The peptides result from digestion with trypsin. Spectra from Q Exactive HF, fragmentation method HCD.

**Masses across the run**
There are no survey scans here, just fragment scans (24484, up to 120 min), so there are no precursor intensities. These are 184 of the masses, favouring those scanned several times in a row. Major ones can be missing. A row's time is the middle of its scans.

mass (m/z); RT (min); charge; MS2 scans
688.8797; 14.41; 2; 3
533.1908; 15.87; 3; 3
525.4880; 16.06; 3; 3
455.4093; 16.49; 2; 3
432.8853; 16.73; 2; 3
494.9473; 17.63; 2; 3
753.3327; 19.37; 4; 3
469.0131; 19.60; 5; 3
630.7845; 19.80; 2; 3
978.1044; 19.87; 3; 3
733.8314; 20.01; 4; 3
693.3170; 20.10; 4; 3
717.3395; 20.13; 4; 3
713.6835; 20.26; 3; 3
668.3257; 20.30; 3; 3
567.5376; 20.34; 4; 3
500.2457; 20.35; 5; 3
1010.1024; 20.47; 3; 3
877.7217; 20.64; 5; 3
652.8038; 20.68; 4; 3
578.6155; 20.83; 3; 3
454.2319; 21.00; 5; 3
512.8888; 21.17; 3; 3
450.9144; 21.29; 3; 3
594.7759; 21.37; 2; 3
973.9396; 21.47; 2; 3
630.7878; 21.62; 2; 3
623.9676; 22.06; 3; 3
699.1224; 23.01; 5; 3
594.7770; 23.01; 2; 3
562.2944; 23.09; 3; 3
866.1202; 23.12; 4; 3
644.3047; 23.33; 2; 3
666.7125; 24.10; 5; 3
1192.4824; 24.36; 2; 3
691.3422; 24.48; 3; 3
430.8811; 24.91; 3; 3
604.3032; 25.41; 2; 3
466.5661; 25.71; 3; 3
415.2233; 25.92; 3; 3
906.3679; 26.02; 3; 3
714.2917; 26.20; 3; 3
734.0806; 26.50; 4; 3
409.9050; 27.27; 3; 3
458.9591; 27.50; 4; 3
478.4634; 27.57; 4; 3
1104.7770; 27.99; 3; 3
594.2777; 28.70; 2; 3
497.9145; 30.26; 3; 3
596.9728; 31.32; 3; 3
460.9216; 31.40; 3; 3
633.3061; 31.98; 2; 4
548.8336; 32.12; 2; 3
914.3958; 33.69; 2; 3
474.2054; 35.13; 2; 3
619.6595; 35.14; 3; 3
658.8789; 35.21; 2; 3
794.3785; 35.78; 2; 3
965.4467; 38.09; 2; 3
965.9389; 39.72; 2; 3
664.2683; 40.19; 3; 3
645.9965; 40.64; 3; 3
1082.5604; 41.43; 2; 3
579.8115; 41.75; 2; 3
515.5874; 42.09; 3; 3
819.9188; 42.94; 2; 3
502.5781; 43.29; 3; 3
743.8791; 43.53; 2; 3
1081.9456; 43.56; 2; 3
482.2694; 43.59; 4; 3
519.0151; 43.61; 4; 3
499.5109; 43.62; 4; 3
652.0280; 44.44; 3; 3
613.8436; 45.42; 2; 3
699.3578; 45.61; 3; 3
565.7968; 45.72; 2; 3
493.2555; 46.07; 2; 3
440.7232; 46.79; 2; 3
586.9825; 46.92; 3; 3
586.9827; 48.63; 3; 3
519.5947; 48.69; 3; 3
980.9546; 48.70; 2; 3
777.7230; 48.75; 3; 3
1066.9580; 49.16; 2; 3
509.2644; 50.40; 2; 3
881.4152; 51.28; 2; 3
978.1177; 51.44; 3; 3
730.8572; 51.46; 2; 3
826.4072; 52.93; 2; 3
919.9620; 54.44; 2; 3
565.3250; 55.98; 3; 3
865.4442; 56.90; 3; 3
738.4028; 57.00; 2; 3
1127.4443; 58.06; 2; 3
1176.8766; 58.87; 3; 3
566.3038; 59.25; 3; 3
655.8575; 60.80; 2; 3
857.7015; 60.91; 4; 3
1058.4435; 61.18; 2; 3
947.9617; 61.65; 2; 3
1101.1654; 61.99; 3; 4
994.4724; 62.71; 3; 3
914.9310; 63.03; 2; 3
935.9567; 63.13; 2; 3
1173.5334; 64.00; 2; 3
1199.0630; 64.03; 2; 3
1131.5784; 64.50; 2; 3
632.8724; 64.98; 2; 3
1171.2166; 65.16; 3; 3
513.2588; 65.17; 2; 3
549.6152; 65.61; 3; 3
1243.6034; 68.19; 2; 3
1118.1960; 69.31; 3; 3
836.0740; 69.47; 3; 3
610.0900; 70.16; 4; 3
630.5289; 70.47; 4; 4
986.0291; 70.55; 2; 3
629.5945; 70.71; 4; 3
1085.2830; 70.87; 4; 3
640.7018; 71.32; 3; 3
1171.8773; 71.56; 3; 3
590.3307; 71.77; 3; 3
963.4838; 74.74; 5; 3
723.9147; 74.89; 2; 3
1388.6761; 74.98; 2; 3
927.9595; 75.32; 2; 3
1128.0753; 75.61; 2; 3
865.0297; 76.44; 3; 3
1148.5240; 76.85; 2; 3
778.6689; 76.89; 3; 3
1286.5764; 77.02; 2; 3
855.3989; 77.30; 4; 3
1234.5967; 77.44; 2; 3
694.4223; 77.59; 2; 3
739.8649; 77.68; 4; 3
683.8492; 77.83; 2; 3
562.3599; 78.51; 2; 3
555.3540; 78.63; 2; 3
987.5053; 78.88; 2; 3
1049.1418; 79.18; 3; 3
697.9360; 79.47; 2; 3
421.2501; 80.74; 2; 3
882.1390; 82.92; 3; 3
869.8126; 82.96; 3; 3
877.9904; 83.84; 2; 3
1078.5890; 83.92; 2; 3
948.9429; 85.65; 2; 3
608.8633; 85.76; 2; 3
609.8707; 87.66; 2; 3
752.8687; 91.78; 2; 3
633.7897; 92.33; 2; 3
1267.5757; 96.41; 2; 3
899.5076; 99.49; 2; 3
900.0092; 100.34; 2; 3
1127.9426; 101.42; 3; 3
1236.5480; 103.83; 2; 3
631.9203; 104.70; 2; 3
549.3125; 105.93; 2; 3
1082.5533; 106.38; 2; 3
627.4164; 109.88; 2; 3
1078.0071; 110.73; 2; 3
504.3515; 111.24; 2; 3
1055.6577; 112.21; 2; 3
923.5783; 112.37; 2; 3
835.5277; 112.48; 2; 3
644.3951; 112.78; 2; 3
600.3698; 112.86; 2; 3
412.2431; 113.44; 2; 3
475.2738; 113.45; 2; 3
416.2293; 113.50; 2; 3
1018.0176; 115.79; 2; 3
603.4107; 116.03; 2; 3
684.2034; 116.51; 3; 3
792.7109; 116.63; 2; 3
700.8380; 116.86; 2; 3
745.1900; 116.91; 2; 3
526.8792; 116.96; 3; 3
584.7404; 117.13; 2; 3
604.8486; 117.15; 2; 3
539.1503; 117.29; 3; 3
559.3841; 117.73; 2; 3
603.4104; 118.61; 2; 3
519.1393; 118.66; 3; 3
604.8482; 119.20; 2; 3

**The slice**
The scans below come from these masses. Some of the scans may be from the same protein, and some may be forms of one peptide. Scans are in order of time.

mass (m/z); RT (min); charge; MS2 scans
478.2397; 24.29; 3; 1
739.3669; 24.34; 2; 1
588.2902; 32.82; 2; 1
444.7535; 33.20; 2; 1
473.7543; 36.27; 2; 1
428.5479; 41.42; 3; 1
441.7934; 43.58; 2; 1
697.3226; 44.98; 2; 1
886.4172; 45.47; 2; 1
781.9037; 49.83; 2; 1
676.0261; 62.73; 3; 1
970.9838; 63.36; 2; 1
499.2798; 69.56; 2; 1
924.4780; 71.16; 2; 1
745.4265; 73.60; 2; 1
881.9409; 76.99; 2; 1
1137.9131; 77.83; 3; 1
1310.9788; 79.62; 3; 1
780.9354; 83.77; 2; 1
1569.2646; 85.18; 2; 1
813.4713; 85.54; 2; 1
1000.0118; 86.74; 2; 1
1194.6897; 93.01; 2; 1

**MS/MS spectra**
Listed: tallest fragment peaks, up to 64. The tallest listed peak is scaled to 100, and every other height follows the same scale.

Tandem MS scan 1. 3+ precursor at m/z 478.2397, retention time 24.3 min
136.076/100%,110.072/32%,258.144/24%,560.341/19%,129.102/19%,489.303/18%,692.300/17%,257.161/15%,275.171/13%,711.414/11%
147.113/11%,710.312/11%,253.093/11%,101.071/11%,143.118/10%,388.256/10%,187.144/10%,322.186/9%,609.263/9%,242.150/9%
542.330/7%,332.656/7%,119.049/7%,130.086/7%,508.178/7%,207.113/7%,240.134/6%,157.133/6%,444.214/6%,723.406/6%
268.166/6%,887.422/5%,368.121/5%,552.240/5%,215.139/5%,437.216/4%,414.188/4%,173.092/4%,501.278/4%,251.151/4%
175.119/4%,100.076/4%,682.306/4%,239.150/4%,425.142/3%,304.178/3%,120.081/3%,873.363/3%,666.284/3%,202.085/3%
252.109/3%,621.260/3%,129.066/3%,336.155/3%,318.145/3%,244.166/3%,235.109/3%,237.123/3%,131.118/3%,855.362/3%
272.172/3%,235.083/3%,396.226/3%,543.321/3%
Potential peptides: {"ALHDDGTYATIQK": "99%"}
Annotation: {"101.071": "Imm-Q", "110.072": "Imm-H", "129.102": "y1-18", "130.086": "y1-17", "136.076": "Imm-Y", "147.113": "y1", "157.133": "a2", "173.092": "AT internal", "187.144": "TI-28 internal", "207.113": "YA-28 internal", "215.139": "TI internal", "235.109": "YA internal", "242.150": "IQ internal", "251.151": "LH internal", "253.093": "HD internal", "257.161": "y2-18", "258.144": "y2-17", "275.171": "y2", "304.178": "b3-18", "318.145": "TYA-18 internal", "322.186": "b3", "336.155": "TYA internal", "368.121": "HDD internal", "388.256": "y3", "425.142": "HDDG internal", "437.216": "b4", "489.303": "y4", "542.330": "y5-18", "552.240": "b5", "560.341": "y5", "609.263": "b6", "692.300": "b7-18", "710.312": "b7", "723.406": "y6", "855.362": "b8-18"}

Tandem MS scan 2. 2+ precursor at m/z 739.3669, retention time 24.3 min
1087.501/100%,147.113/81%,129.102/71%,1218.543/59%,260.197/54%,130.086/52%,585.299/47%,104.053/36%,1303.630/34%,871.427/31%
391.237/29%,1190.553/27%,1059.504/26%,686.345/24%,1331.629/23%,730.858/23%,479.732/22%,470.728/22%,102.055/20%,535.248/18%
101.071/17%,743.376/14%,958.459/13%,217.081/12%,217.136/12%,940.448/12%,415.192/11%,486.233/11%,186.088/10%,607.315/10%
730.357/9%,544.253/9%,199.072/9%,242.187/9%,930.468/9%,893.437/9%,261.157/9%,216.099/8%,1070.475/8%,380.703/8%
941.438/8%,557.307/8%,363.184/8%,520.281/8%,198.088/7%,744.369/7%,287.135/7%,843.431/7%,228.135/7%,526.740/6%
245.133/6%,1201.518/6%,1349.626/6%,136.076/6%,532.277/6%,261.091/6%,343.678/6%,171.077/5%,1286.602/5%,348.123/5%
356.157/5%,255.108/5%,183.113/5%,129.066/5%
Potential peptides: {"REEAVTGQSEMLK": "99%"}
Annotation: {"101.071": "Imm-Q", "102.055": "Imm-E", "104.053": "Imm-M", "129.102": "y1-18", "130.086": "y1-17", "147.113": "y1", "186.088": "GQ internal", "198.088": "QS-18 internal", "199.072": "SE-18 internal", "216.099": "QS internal", "217.081": "SE internal", "217.136": "ML-28 internal", "242.187": "y2-18", "245.133": "ML internal", "260.197": "y2", "261.091": "EM internal", "287.135": "TGQ internal", "343.678": "b6^2", "348.123": "SEM internal", "363.184": "b7-18^2", "391.237": "y3", "415.192": "b3", "470.728": "b9-18^2", "479.732": "b9^2", "486.233": "b4", "520.281": "y4", "532.277": "y10^2", "535.248": "b10-18^2", "544.253": "b10^2", "557.307": "a5", "585.299": "b5", "607.315": "y5", "686.345": "b6", "730.357": "parent-18^2", "730.858": "parent-17^2", "743.376": "b7", "843.431": "a8", "871.427": "b8", "893.437": "y8", "930.468": "a9", "940.448": "b9-18", "941.438": "b9-17", "958.459": "b9", "1059.504": "a10", "1070.475": "b10-17", "1087.501": "b10", "1190.553": "a11", "1201.518": "b11-17", "1218.543": "b11", "1303.630": "y12-18", "1331.629": "b12"}

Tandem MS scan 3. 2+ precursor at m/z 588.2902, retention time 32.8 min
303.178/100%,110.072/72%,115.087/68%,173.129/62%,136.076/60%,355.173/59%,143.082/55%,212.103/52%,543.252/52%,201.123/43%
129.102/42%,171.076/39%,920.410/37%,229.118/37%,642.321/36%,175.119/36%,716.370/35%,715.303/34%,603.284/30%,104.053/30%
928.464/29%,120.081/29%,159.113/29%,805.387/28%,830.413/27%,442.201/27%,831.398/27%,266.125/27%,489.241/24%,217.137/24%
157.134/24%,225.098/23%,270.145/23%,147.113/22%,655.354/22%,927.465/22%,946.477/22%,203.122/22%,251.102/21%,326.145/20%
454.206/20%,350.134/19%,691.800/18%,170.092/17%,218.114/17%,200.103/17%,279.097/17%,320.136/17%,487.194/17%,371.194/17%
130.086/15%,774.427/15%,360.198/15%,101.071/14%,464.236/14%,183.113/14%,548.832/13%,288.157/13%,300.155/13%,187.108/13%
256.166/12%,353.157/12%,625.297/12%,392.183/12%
Potential peptides: {"AAIDYVTSHQA": "99%"}
Annotation: {"101.071": "Imm-Q", "110.072": "Imm-H", "115.087": "a2", "136.076": "Imm-Y", "143.082": "b2", "200.103": "y2-18", "218.114": "y2", "256.166": "b3", "270.145": "VTS-18 internal", "288.157": "VTS internal", "300.155": "AID internal", "326.145": "TSH internal", "353.157": "SHQ internal", "355.173": "y3", "371.194": "b4", "392.183": "IDY internal", "442.201": "y4", "454.206": "TSHQ internal", "543.252": "y5", "625.297": "y6-17", "642.321": "y6", "805.387": "y7", "920.410": "y8"}

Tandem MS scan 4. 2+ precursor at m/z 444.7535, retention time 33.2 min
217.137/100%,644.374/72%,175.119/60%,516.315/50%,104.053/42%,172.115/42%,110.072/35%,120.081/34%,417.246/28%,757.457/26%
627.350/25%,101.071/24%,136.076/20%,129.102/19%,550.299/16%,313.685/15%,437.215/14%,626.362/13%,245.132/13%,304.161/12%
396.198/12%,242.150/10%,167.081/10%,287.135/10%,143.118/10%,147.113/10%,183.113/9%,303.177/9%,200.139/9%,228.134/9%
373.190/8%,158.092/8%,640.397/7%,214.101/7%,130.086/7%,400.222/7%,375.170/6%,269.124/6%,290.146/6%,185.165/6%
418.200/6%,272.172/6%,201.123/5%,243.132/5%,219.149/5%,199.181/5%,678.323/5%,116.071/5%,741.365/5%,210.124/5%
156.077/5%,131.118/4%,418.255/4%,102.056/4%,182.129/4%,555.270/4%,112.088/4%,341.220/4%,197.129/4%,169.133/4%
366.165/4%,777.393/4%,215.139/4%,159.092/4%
Potential peptides: {"MLQVIER": "98%"}
Annotation: {"101.071": "Imm-Q", "102.056": "Imm-E", "104.053": "Imm-M", "112.088": "Imm-R-17", "158.092": "y1-17", "175.119": "y1", "200.139": "QV-28 internal", "215.139": "IE-28 internal", "217.137": "a2", "228.134": "QV internal", "242.150": "LQ internal", "243.132": "IE internal", "245.132": "b2", "287.135": "y2-17", "304.161": "y2", "313.685": "y5-18^2", "341.220": "LQV internal", "373.190": "b3", "400.222": "y3-17", "417.246": "y3", "516.315": "y4", "626.362": "y5-18", "627.350": "y5-17", "644.374": "y5", "757.457": "y6"}

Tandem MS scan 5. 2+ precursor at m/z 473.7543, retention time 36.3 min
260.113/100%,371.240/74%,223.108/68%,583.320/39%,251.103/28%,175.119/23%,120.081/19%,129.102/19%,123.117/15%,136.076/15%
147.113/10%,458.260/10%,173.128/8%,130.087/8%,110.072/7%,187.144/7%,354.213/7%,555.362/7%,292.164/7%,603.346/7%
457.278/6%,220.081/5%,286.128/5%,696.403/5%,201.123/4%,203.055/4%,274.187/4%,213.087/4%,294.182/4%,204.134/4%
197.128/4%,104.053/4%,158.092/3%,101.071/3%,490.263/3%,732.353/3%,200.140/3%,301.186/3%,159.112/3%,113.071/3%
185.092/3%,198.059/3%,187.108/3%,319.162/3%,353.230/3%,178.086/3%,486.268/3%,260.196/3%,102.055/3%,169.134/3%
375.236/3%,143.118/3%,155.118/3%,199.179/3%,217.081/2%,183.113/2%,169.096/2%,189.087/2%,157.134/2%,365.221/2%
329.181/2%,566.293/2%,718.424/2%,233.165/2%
Potential peptides: {"SYIPDPVR": "99%"}
Annotation: {"136.076": "Imm-Y", "158.092": "y1-17", "169.134": "PV-28 internal", "175.119": "y1", "185.092": "PD-28 internal", "197.128": "PV internal", "213.087": "PD internal", "223.108": "a2", "251.103": "b2", "274.187": "y2", "292.164": "y5^2", "353.230": "y3-18", "354.213": "y3-17", "371.240": "y3", "486.268": "y4", "566.293": "y5-17", "583.320": "y5", "696.403": "y6"}

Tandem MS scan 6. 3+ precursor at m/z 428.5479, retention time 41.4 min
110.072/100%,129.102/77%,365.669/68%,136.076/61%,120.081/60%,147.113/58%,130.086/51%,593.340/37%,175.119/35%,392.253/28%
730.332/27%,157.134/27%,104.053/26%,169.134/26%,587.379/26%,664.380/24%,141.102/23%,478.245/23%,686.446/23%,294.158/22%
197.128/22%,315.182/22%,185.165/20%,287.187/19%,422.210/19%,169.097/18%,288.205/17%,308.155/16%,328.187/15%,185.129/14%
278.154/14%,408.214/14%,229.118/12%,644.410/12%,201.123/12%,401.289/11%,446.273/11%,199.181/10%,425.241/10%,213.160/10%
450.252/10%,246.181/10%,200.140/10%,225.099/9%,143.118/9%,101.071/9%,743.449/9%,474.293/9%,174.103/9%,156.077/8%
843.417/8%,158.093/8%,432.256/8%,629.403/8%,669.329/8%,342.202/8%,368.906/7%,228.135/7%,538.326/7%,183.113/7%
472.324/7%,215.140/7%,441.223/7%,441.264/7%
Potential peptides: {"SLASAQGIDYMK": "80%"}
Annotation: {"101.071": "Imm-Q", "104.053": "Imm-M", "129.102": "y1-18", "130.086": "y1-17", "136.076": "Imm-Y", "147.113": "y1", "183.113": "b2-18", "201.123": "b2", "278.154": "y2", "669.329": "y5", "843.417": "b9"}

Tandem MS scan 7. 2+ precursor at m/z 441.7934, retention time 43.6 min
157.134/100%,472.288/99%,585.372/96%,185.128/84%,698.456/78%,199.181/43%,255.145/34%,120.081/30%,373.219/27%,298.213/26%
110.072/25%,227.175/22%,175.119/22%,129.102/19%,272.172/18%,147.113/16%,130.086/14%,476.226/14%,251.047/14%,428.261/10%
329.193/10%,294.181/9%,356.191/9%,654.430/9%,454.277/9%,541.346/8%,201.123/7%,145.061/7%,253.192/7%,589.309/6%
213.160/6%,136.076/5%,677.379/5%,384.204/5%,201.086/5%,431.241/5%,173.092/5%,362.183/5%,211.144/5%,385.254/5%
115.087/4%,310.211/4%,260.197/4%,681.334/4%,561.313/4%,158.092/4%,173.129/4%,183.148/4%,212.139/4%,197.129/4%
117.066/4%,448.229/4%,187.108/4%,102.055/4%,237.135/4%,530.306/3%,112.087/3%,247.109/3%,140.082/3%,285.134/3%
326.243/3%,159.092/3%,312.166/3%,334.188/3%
Potential peptides: {"ALLLVTPR": "99%"}
Annotation: {"112.087": "Imm-R-17", "157.134": "a2", "158.092": "y1-17", "173.129": "VT-28 internal", "175.119": "y1", "185.128": "b2", "199.181": "LL-28 internal", "201.123": "VT internal", "213.160": "LV internal", "227.175": "LL internal", "255.145": "y2-17", "272.172": "y2", "298.213": "b3", "326.243": "LLV internal", "356.191": "y3-17", "373.219": "y3", "454.277": "y4-18", "472.288": "y4", "585.372": "y5", "698.456": "y6"}

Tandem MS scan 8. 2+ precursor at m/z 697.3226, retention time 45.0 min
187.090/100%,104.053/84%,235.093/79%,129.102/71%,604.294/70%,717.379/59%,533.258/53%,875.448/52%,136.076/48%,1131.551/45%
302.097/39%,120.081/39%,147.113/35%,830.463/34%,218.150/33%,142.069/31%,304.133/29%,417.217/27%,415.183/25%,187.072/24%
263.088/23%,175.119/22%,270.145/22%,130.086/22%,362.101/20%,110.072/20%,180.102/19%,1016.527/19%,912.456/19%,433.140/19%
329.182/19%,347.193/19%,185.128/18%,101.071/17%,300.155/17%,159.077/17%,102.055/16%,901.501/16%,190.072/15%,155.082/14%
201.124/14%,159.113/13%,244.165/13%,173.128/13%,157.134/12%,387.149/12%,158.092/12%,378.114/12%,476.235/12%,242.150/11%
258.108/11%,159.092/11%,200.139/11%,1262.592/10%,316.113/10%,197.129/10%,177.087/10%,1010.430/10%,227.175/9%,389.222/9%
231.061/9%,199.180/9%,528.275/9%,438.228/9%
Potential peptides: {"MMDDALLAGEEAK": "99%"}
Annotation: {"102.055": "Imm-E", "104.053": "Imm-M", "129.102": "y1-18", "130.086": "y1-17", "147.113": "y1", "157.134": "AL-28 internal", "159.077": "DA-28 internal", "185.128": "AL internal", "187.072": "DA internal", "199.180": "LL-28 internal", "200.139": "y2-18", "201.124": "y2-17", "218.150": "y2", "227.175": "LL internal", "231.061": "DD internal", "235.093": "a2", "242.150": "LAG internal", "258.108": "AGE internal", "263.088": "b2", "300.155": "DAL internal", "302.097": "DDA internal", "316.113": "GEE internal", "329.182": "y3-18", "347.193": "y3", "362.101": "MDD internal", "378.114": "b3", "387.149": "AGEE internal", "415.183": "DDAL internal", "433.140": "MDDA internal", "476.235": "y4", "533.258": "y5", "604.294": "y6", "717.379": "y7", "830.463": "y8", "901.501": "y9", "1016.527": "y10", "1131.551": "y11", "1262.592": "y12"}

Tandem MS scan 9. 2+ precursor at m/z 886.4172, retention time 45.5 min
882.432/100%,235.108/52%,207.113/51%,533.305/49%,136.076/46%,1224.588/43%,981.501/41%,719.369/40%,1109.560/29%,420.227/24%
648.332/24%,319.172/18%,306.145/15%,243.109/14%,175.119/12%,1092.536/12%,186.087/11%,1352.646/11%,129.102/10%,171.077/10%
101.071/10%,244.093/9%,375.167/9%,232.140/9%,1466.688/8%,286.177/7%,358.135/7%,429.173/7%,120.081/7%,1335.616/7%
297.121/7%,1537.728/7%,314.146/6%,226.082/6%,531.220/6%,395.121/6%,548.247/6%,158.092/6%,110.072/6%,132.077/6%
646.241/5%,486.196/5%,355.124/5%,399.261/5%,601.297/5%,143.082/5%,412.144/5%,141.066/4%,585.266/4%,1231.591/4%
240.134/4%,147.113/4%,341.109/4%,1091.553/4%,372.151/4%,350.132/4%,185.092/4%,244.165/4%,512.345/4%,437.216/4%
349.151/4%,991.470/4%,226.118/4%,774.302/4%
Potential peptides: {"AYANQDQVYADLTSGR": "99%"}
Annotation: {"101.071": "Imm-Q", "136.076": "Imm-Y", "158.092": "y1-17", "175.119": "y1", "186.087": "AN internal", "207.113": "a2", "232.140": "y2", "235.108": "b2", "243.109": "NQ internal", "244.093": "QD internal", "306.145": "b3", "314.146": "ANQ internal", "319.172": "y3", "349.151": "YAN internal", "358.135": "NQD internal", "372.151": "QDQ internal", "429.173": "ANQD internal", "486.196": "NQDQ internal", "531.220": "b5-17", "533.305": "y5", "548.247": "b5", "646.241": "b6-17", "648.332": "y6", "719.369": "y7", "774.302": "b7-17", "882.432": "y8", "981.501": "y9", "1091.553": "y10-18", "1092.536": "y10-17", "1109.560": "y10", "1224.588": "y11", "1335.616": "y12-17", "1352.646": "y12", "1466.688": "y13", "1537.728": "y14"}

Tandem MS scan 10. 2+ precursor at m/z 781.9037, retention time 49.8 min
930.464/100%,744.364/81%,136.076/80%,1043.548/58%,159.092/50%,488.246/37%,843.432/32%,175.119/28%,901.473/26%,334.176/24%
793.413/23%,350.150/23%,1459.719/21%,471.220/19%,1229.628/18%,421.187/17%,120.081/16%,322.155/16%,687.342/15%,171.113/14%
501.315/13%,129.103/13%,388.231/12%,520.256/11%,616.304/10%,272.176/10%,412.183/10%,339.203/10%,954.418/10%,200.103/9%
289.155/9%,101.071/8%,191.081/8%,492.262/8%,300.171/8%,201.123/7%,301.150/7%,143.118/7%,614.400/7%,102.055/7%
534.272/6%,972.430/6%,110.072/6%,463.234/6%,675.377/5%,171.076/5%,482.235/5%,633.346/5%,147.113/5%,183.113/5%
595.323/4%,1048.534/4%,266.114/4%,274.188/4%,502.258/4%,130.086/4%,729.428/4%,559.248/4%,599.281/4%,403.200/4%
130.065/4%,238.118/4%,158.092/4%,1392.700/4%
Potential peptides: {"VAYWLSVGAQPSER": "99%"}
Annotation: {"101.071": "Imm-Q", "102.055": "Imm-E", "136.076": "Imm-Y", "143.118": "a2", "158.092": "y1-17", "159.092": "Imm-W", "171.113": "b2", "175.119": "y1", "183.113": "LS-18 internal", "200.103": "AQ internal", "201.123": "LS internal", "272.176": "WL-28 internal", "300.171": "WL internal", "322.155": "YW-28 internal", "334.176": "b3", "350.150": "YW internal", "421.187": "AYW internal", "463.234": "YWL internal", "471.220": "y4-17", "488.246": "y4", "492.262": "a4", "520.256": "b4", "534.272": "AYWL internal", "599.281": "y5-17", "616.304": "y5", "633.346": "b5", "687.342": "y6", "744.364": "y7", "843.432": "y8", "930.464": "y9", "1043.548": "y10", "1229.628": "y11", "1392.700": "y12"}

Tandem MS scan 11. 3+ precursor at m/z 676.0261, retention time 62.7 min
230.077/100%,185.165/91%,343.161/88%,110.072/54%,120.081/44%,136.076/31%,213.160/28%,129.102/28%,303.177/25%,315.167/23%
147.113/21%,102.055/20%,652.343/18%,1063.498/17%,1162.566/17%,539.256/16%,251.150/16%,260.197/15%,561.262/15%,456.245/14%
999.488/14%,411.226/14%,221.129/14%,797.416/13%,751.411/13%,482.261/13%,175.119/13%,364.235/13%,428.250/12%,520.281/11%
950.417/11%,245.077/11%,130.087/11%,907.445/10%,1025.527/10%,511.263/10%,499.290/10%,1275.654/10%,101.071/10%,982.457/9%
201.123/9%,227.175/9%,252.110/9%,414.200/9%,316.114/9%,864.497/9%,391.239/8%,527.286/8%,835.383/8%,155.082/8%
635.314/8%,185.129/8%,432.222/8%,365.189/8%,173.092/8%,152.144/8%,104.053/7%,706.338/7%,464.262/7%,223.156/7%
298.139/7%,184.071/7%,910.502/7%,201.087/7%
Potential peptides: {"VLSTVNHLVLDEADEMLK": "99%"}
Annotation: {"102.055": "Imm-E", "104.053": "Imm-M", "110.072": "Imm-H", "129.102": "y1-18", "130.087": "y1-17", "147.113": "y1", "185.165": "a2", "213.160": "b2", "260.197": "y2", "315.167": "TVN internal", "316.114": "DEA internal", "391.239": "y3", "464.262": "VNHL internal", "520.281": "y4", "635.314": "y5", "652.343": "b12-17^2", "706.338": "y6", "751.411": "b7", "835.383": "y7", "864.497": "b8", "907.445": "y16^2", "950.417": "y8", "1063.498": "y9", "1162.566": "y10", "1275.654": "y11"}

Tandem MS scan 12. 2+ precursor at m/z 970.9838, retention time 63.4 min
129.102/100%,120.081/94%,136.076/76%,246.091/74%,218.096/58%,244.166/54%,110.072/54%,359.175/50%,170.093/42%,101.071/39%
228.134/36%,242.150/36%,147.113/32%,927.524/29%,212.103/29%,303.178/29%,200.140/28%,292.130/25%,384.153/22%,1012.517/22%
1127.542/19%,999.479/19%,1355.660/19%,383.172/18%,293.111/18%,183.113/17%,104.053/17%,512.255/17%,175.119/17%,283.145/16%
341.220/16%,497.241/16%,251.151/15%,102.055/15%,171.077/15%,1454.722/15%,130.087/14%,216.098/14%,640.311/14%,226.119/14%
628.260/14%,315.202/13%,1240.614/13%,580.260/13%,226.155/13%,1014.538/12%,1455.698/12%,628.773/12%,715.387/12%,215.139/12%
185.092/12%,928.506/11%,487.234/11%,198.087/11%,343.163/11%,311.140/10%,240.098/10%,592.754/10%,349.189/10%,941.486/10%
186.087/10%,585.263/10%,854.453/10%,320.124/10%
Potential peptides: {"NMIQVDLN(+0.98)GTTLQYAMK": "99%"}
Annotation: {"101.071": "Imm-Q", "104.053": "Imm-M", "129.102": "y1-18", "130.087": "y1-17", "136.076": "Imm-Y", "147.113": "y1", "218.096": "a2", "246.091": "b2", "341.220": "IQV internal", "343.163": "QVD internal", "349.189": "y3", "359.175": "b3", "487.234": "b4", "512.255": "y4", "640.311": "y5", "854.453": "y7", "1012.517": "y9", "1127.542": "y10", "1355.660": "y12", "1454.722": "y13"}

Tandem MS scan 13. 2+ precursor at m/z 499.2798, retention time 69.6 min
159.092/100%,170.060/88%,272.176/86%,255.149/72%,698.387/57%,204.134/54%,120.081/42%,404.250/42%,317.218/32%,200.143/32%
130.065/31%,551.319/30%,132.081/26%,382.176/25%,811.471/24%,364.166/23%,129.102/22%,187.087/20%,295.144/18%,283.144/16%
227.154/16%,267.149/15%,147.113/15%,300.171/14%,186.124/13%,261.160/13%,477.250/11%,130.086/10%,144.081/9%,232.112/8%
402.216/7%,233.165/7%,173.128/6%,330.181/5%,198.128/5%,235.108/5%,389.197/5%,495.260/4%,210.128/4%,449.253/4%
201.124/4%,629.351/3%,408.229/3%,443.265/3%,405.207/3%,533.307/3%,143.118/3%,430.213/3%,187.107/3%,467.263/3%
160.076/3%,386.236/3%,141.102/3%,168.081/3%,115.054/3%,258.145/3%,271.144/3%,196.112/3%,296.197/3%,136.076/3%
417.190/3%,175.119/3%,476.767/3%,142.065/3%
Potential peptides: {"WLPESLPR": "45%"}
Annotation: {"159.092": "Imm-W", "175.119": "y1", "255.149": "y2-17", "272.176": "y2", "300.171": "b2", "698.387": "y6", "811.471": "y7"}

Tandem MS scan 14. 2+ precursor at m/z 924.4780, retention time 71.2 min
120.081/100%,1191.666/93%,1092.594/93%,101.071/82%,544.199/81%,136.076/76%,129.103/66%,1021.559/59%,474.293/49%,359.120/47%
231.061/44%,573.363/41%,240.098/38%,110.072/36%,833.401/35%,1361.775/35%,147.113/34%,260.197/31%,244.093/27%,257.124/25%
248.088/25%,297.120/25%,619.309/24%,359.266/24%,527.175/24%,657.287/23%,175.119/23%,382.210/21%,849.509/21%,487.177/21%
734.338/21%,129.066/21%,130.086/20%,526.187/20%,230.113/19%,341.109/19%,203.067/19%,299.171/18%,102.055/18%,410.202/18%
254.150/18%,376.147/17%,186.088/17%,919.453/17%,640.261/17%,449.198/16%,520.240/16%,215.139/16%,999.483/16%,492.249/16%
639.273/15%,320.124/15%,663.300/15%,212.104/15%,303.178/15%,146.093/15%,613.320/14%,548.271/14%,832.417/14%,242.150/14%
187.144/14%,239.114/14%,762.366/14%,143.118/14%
Potential peptides: {"DDQQGIVAGDYIVDVLK": "99%"}
Annotation: {"101.071": "Imm-Q", "129.066": "AG internal", "129.103": "y1-18", "130.086": "y1-17", "136.076": "Imm-Y", "147.113": "y1", "186.088": "QG internal", "203.067": "a2", "231.061": "b2", "244.093": "DQ internal", "257.124": "QQ internal", "260.197": "y2", "299.171": "QGI internal", "341.109": "b3-18", "359.120": "b3", "359.266": "y3", "474.293": "y4", "487.177": "b4", "526.187": "b5-18", "527.175": "b5-17", "544.199": "b5", "573.363": "y5", "639.273": "b6-18", "640.261": "b6-17", "657.287": "b6", "849.509": "y7", "1021.559": "y9", "1092.594": "y10", "1191.666": "y11", "1361.775": "y13"}

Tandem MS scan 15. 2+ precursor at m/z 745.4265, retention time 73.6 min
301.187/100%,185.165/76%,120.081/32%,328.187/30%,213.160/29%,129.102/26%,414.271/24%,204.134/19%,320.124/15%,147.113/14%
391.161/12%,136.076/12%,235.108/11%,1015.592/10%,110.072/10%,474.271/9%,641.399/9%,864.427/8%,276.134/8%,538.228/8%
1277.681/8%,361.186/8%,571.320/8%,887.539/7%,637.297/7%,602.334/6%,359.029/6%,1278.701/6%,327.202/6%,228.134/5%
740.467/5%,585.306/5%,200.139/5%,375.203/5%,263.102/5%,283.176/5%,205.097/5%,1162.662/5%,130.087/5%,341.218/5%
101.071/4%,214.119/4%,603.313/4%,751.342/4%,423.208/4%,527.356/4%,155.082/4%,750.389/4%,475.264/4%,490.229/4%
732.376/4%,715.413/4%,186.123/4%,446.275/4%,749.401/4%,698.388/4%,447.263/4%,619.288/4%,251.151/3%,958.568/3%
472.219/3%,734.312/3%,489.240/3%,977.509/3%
Potential peptides: {"IVDFGAFVNILPGK": "99%"}
Annotation: {"120.081": "Imm-F", "129.102": "y1-18", "130.087": "y1-17", "147.113": "y1", "155.082": "PG internal", "185.165": "a2", "186.123": "y2-18", "200.139": "NI-28 internal", "204.134": "y2", "205.097": "FG internal", "213.160": "b2", "214.119": "VN internal", "228.134": "NI internal", "235.108": "DF-28 internal", "263.102": "DF internal", "276.134": "FGA internal", "283.176": "y3-18", "301.187": "y3", "320.124": "DFG internal", "327.202": "VNI internal", "328.187": "b3", "341.218": "NIL internal", "361.186": "FVN internal", "375.203": "GAFV internal", "391.161": "DFGA internal", "414.271": "y4", "474.271": "FVNI internal", "527.356": "y5", "585.306": "b6-18", "603.313": "b6", "641.399": "y6", "732.376": "b7-18", "740.467": "y7", "750.389": "b7", "887.539": "y8", "958.568": "y9", "1015.592": "y10", "1162.662": "y11", "1277.681": "y12"}

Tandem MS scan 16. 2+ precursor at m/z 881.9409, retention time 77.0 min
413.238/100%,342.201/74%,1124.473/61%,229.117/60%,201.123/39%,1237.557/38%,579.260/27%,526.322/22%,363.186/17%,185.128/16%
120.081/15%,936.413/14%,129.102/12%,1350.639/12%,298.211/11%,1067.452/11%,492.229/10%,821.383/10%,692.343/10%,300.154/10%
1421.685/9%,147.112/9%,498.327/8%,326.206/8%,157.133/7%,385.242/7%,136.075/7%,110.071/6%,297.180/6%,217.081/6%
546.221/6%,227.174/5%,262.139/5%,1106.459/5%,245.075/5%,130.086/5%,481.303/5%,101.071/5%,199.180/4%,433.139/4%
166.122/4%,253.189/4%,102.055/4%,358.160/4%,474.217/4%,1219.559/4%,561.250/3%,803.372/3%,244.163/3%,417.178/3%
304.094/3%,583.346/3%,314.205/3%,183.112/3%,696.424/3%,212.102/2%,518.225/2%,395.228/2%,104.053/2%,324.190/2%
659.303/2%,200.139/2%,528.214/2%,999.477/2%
Potential peptides: {"DIIAILGMDELSETDK": "99%"}
Annotation: {"102.055": "Imm-E", "104.053": "Imm-M", "129.102": "y1-18", "130.086": "y1-17", "147.112": "y1", "157.133": "IA-28 internal", "185.128": "IA internal", "199.180": "II-28 internal", "201.123": "a2", "217.081": "SE internal", "227.174": "II internal", "229.117": "b2", "245.075": "DE internal", "262.139": "y2", "298.211": "IIA internal", "304.094": "GMD internal", "314.205": "a3", "324.190": "b3-18", "342.201": "b3", "358.160": "DEL internal", "363.186": "y3", "385.242": "a4", "395.228": "b4-18", "413.238": "b4", "417.178": "LGMD internal", "433.139": "GMDE internal", "474.217": "y4-18", "492.229": "y4", "498.327": "a5", "526.322": "b5", "561.250": "y5-18", "579.260": "y5", "692.343": "y6", "696.424": "b7", "803.372": "y7-18", "821.383": "y7", "936.413": "y8", "1067.452": "y9", "1106.459": "y10-18", "1124.473": "y10", "1237.557": "y11", "1350.639": "y12", "1421.685": "y13"}

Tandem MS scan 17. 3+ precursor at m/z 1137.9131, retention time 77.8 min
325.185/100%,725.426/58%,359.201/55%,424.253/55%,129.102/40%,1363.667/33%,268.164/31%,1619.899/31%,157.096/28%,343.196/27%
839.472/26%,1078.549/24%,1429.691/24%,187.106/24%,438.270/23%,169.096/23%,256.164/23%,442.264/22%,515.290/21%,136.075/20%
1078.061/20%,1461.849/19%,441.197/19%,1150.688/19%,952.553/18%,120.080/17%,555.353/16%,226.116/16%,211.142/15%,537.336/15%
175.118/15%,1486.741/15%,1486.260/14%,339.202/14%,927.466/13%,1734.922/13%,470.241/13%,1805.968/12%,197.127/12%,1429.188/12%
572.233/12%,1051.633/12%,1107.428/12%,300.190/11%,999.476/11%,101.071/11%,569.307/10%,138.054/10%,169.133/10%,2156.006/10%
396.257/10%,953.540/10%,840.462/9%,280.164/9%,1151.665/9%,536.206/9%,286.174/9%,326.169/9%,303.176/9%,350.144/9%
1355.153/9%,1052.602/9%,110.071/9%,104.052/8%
Potential peptides: {"GVVSVIMPVEDMPHDAN(+0.98)GTPVDVVLNPLGVPSR": "98%"}
Annotation: {"104.052": "Imm-M", "110.071": "Imm-H", "129.102": "a2", "157.096": "b2", "169.096": "VS-18 internal", "169.133": "PV-28 internal", "175.118": "y1", "187.106": "VS internal", "197.127": "PV internal", "211.142": "PL internal", "256.164": "b3", "268.164": "PLG internal", "286.174": "VVS internal", "300.190": "SVI internal", "325.185": "b4-18", "326.169": "PVE internal", "343.196": "b4", "350.144": "PHD internal", "359.201": "y3", "424.253": "b5-18", "438.270": "LNPL internal", "441.197": "PVED internal", "442.264": "b5", "515.290": "y5", "536.206": "PHDAN(+0.98) internal", "537.336": "b6-18", "555.353": "b6", "572.233": "PVEDM internal", "725.426": "y7", "839.472": "y8", "952.553": "y9", "1078.061": "y21^2", "1150.688": "y11", "1355.153": "y26-17^2", "1363.667": "y26^2", "1429.188": "y27^2", "1429.691": "y27^2 13C", "1619.899": "y16", "1734.922": "y17", "1805.968": "y18"}

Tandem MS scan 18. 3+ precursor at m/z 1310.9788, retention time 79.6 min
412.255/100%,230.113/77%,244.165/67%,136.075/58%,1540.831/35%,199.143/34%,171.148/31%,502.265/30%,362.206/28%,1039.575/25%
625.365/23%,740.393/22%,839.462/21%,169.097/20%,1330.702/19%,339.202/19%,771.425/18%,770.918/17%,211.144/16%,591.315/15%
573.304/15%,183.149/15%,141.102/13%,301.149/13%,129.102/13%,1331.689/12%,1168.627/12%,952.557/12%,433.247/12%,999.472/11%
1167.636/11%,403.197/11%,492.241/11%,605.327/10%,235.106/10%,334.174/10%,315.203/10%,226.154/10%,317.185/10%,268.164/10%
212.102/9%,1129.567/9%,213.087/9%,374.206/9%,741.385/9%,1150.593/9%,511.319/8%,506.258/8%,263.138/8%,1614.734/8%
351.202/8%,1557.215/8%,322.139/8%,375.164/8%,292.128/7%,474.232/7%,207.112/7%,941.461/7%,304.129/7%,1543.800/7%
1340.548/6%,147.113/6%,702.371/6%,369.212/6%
Potential peptides: {"VVYASALN(+0.98)GIAGLEHTDMAEDMTPLYQSIVDNVPAPK": "85%"}
Annotation: {"129.102": "y1-18", "136.075": "Imm-Y", "141.102": "PA-28 internal", "147.113": "y1", "169.097": "PA internal", "171.148": "a2", "183.149": "PL-28 internal", "199.143": "b2", "207.112": "YA-28 internal", "211.144": "PL internal", "212.102": "ASA-18 internal", "226.154": "y2-18", "230.113": "ASA internal", "235.106": "YA internal", "244.165": "y2", "263.138": "VY internal", "268.164": "VPA internal", "292.128": "YQ internal", "304.129": "YAS-18 internal", "315.203": "y3", "322.139": "YAS internal", "334.174": "VYA internal", "362.206": "b3", "374.206": "PLY internal", "412.255": "y4", "433.247": "b4", "492.241": "LYQS internal", "502.265": "b5-18", "511.319": "y5", "573.304": "b6-18", "591.315": "b6", "625.365": "y6", "740.393": "y7", "770.918": "y14^2", "771.425": "y14^2 13C", "839.462": "y8", "1039.575": "y10", "1167.636": "y11", "1330.702": "y12", "1540.831": "y14"}

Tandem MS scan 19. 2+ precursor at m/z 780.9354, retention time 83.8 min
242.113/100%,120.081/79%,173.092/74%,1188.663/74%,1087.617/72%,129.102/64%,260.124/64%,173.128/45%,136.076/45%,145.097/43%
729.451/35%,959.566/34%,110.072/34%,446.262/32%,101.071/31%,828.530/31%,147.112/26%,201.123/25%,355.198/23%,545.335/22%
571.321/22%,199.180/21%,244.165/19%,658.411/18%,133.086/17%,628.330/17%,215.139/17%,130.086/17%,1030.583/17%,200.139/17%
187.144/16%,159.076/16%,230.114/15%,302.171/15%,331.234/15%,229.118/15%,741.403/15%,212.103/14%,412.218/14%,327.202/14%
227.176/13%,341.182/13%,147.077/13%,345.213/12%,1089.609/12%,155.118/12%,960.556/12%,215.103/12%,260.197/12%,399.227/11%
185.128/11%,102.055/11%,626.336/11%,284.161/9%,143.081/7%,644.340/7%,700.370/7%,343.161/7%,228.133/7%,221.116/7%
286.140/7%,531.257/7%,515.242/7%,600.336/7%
Potential peptides: {"TASITGAMVALVDALK": "99%"}
Annotation: {"129.102": "y1-18", "130.086": "y1-17", "145.097": "a2", "147.112": "y1", "159.076": "AS internal", "173.092": "b2", "173.128": "SI-28 internal", "185.128": "AL internal", "187.144": "IT-28 internal", "201.123": "SI internal", "212.103": "TGA-18 internal", "215.103": "VD internal", "215.139": "IT internal", "230.114": "TGA internal", "242.113": "b3-18", "260.124": "b3", "260.197": "y2", "284.161": "SIT-18 internal", "286.140": "VDA internal", "302.171": "SIT internal", "331.234": "y3", "355.198": "b4-18", "399.227": "ALVD internal", "446.262": "y4", "545.335": "y5", "658.411": "y6", "729.451": "y7", "828.530": "y8", "959.566": "y9", "1030.583": "y10", "1087.617": "y11", "1188.663": "y12"}

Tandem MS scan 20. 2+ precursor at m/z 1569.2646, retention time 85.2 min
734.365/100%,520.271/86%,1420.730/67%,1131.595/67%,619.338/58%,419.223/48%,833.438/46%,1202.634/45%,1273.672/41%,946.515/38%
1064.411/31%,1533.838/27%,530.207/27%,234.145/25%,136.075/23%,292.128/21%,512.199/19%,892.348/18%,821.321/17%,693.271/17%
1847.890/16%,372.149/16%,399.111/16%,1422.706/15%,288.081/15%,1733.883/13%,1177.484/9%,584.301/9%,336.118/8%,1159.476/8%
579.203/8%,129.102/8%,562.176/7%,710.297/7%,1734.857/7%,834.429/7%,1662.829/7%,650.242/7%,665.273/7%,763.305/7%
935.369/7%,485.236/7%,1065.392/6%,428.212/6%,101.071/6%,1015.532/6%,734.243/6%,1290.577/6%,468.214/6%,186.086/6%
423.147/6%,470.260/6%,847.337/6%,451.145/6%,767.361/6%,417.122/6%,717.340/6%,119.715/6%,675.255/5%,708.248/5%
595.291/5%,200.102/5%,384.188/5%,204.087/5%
Potential peptides: {"LEDGDYQAGDLINAEIFAAGQLVDVTGQSK": "99%"}
Annotation: {"101.071": "Imm-Q", "129.102": "y1-18", "136.075": "Imm-Y", "186.086": "NA internal", "200.102": "QA internal", "234.145": "y2", "288.081": "DGD internal", "292.128": "YQ internal", "336.118": "GDY internal", "372.149": "QAGD internal", "417.122": "EDGD internal", "419.223": "y4", "428.212": "INAE internal", "451.145": "DGDY internal", "512.199": "b5-18", "520.271": "y5", "530.207": "b5", "619.338": "y6", "665.273": "a6", "675.255": "b6-18", "693.271": "b6", "717.340": "y7-17", "734.365": "y7", "821.321": "b7", "833.438": "y8", "946.515": "y9", "1064.411": "b10", "1131.595": "y11", "1159.476": "b11-18", "1177.484": "b11", "1202.634": "y12", "1273.672": "y13", "1290.577": "b12", "1420.730": "y14", "1733.883": "y17"}

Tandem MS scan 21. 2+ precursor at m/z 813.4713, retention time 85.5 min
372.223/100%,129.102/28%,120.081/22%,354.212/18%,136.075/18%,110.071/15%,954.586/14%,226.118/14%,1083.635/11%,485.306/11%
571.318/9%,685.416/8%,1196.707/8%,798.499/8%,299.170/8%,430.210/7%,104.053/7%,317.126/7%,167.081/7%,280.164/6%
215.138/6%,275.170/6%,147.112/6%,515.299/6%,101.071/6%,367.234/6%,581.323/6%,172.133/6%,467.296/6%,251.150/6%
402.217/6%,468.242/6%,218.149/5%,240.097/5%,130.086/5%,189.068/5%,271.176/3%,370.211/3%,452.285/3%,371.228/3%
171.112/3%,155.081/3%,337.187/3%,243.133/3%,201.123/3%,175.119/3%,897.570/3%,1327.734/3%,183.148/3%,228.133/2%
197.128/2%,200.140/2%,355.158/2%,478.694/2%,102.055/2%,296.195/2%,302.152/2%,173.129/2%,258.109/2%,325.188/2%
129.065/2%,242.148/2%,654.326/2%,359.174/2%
Potential peptides: {"AGIGMLEGVLSLIPGAK": "99%"}
Annotation: {"101.071": "a2", "102.055": "Imm-E", "104.053": "Imm-M", "129.065": "b2", "129.102": "y1-18", "130.086": "y1-17", "147.112": "y1", "155.081": "PG internal", "171.112": "GI internal", "189.068": "GM internal", "200.140": "y2-18", "201.123": "y2-17", "215.138": "LE-28 internal", "218.149": "y2", "226.118": "PGA internal", "228.133": "GIG internal", "242.148": "b3", "243.133": "LE internal", "271.176": "a4", "275.170": "y3", "299.170": "b4", "302.152": "IGM internal", "354.212": "y4-18", "359.174": "GIGM internal", "372.223": "y4", "402.217": "a5", "430.210": "b5", "485.306": "y5", "654.326": "b7-18", "685.416": "y7", "798.499": "y8", "897.570": "y9", "954.586": "y10", "1083.635": "y11", "1196.707": "y12"}

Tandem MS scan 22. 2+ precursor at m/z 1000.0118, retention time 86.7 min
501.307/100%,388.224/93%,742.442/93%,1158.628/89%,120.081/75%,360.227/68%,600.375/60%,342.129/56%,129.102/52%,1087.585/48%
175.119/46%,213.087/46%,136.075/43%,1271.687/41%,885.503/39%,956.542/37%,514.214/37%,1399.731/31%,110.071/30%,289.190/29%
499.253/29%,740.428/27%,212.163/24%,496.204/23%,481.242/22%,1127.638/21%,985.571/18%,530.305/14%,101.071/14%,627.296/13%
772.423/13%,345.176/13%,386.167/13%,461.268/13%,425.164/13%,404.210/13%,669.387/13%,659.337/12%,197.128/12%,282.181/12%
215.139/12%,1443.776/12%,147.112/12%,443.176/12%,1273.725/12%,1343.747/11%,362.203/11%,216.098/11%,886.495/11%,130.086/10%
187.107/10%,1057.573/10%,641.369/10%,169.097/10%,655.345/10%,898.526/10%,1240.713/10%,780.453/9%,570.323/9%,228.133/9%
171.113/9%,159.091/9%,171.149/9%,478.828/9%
Potential peptides: {"DVPDETAIAMALIENIQR": "99%"}
Annotation: {"101.071": "Imm-Q", "175.119": "y1", "187.107": "a2", "530.305": "y4", "659.337": "y5", "772.423": "y6", "885.503": "y7", "956.542": "y8", "1087.585": "y9", "1158.628": "y10", "1271.687": "y11", "1443.776": "y13"}

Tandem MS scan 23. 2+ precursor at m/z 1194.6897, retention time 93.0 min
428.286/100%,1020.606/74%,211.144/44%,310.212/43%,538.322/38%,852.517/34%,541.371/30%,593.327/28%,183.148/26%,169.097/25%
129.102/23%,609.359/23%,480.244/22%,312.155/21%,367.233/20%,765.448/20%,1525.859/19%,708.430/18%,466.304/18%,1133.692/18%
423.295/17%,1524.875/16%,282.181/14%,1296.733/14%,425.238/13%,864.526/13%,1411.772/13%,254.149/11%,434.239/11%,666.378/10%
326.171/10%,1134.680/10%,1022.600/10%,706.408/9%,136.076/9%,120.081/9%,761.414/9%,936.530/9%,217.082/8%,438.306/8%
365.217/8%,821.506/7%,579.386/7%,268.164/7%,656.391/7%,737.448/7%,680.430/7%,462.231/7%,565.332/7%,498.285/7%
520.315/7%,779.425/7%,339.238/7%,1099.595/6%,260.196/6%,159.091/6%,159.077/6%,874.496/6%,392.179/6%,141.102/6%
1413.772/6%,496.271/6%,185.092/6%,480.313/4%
Potential peptides: {"GVPLVLDAVIDYLPAPVDIPAIK": "99%"}
Annotation: {"129.102": "a2", "136.076": "Imm-Y", "141.102": "PA-28 internal", "169.097": "PA internal", "183.148": "PL-28 internal", "211.144": "PL internal", "254.149": "b3", "260.196": "y2", "268.164": "APV internal", "282.181": "LPA internal", "310.212": "VPL internal", "312.155": "PVD internal", "326.171": "DIP internal", "339.238": "a4", "365.217": "PAPV internal", "367.233": "b4", "392.179": "IDY internal", "423.295": "PLVL internal", "425.238": "PVDI internal", "428.286": "y4", "438.306": "a5", "466.304": "b5", "480.244": "PAPVD internal", "538.322": "PLVLD internal", "541.371": "y5", "579.386": "b6", "593.327": "PAPVDI internal", "609.359": "PLVLDA internal", "656.391": "y6", "737.448": "y7-18", "765.448": "b8", "852.517": "y8", "1020.606": "y10", "1133.692": "y11", "1411.772": "y13", "1524.875": "y14"}

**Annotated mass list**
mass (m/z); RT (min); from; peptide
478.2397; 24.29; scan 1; ALHDDGTYATIQK
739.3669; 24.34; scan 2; REEAVTGQSEMLK
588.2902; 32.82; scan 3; AAIDYVTSHQA
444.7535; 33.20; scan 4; MLQVIER
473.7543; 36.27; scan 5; SYIPDPVR
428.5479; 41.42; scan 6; SLASAQGIDYMK (uncertain)
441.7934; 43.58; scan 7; ALLLVTPR
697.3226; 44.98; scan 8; MMDDALLAGEEAK
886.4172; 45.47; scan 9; AYANQDQVYADLTSGR
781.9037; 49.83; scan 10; VAYWLSVGAQPSER
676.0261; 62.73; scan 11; VLSTVNHLVLDEADEMLK
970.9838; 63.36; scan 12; NMIQVDLN(+0.98)GTTLQYAMK
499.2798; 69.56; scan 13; WLPESLPR (only a guess)
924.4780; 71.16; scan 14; DDQQGIVAGDYIVDVLK
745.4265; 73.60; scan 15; IVDFGAFVNILPGK
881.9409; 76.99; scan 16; DIIAILGMDELSETDK
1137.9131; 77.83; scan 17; GVVSVIMPVEDMPHDAN(+0.98)GTPVDVVLNPLGVPSR
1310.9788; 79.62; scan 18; VVYASALN(+0.98)GIAGLEHTDMAEDMTPLYQSIVDNVPAPK
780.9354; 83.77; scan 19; TASITGAMVALVDALK
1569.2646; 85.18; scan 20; LEDGDYQAGDLINAEIFAAGQLVDVTGQSK
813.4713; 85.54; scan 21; AGIGMLEGVLSLIPGAK
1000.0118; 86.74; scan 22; DVPDETAIAMALIENIQR
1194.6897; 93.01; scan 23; GVPLVLDAVIDYLPAPVDIPAIK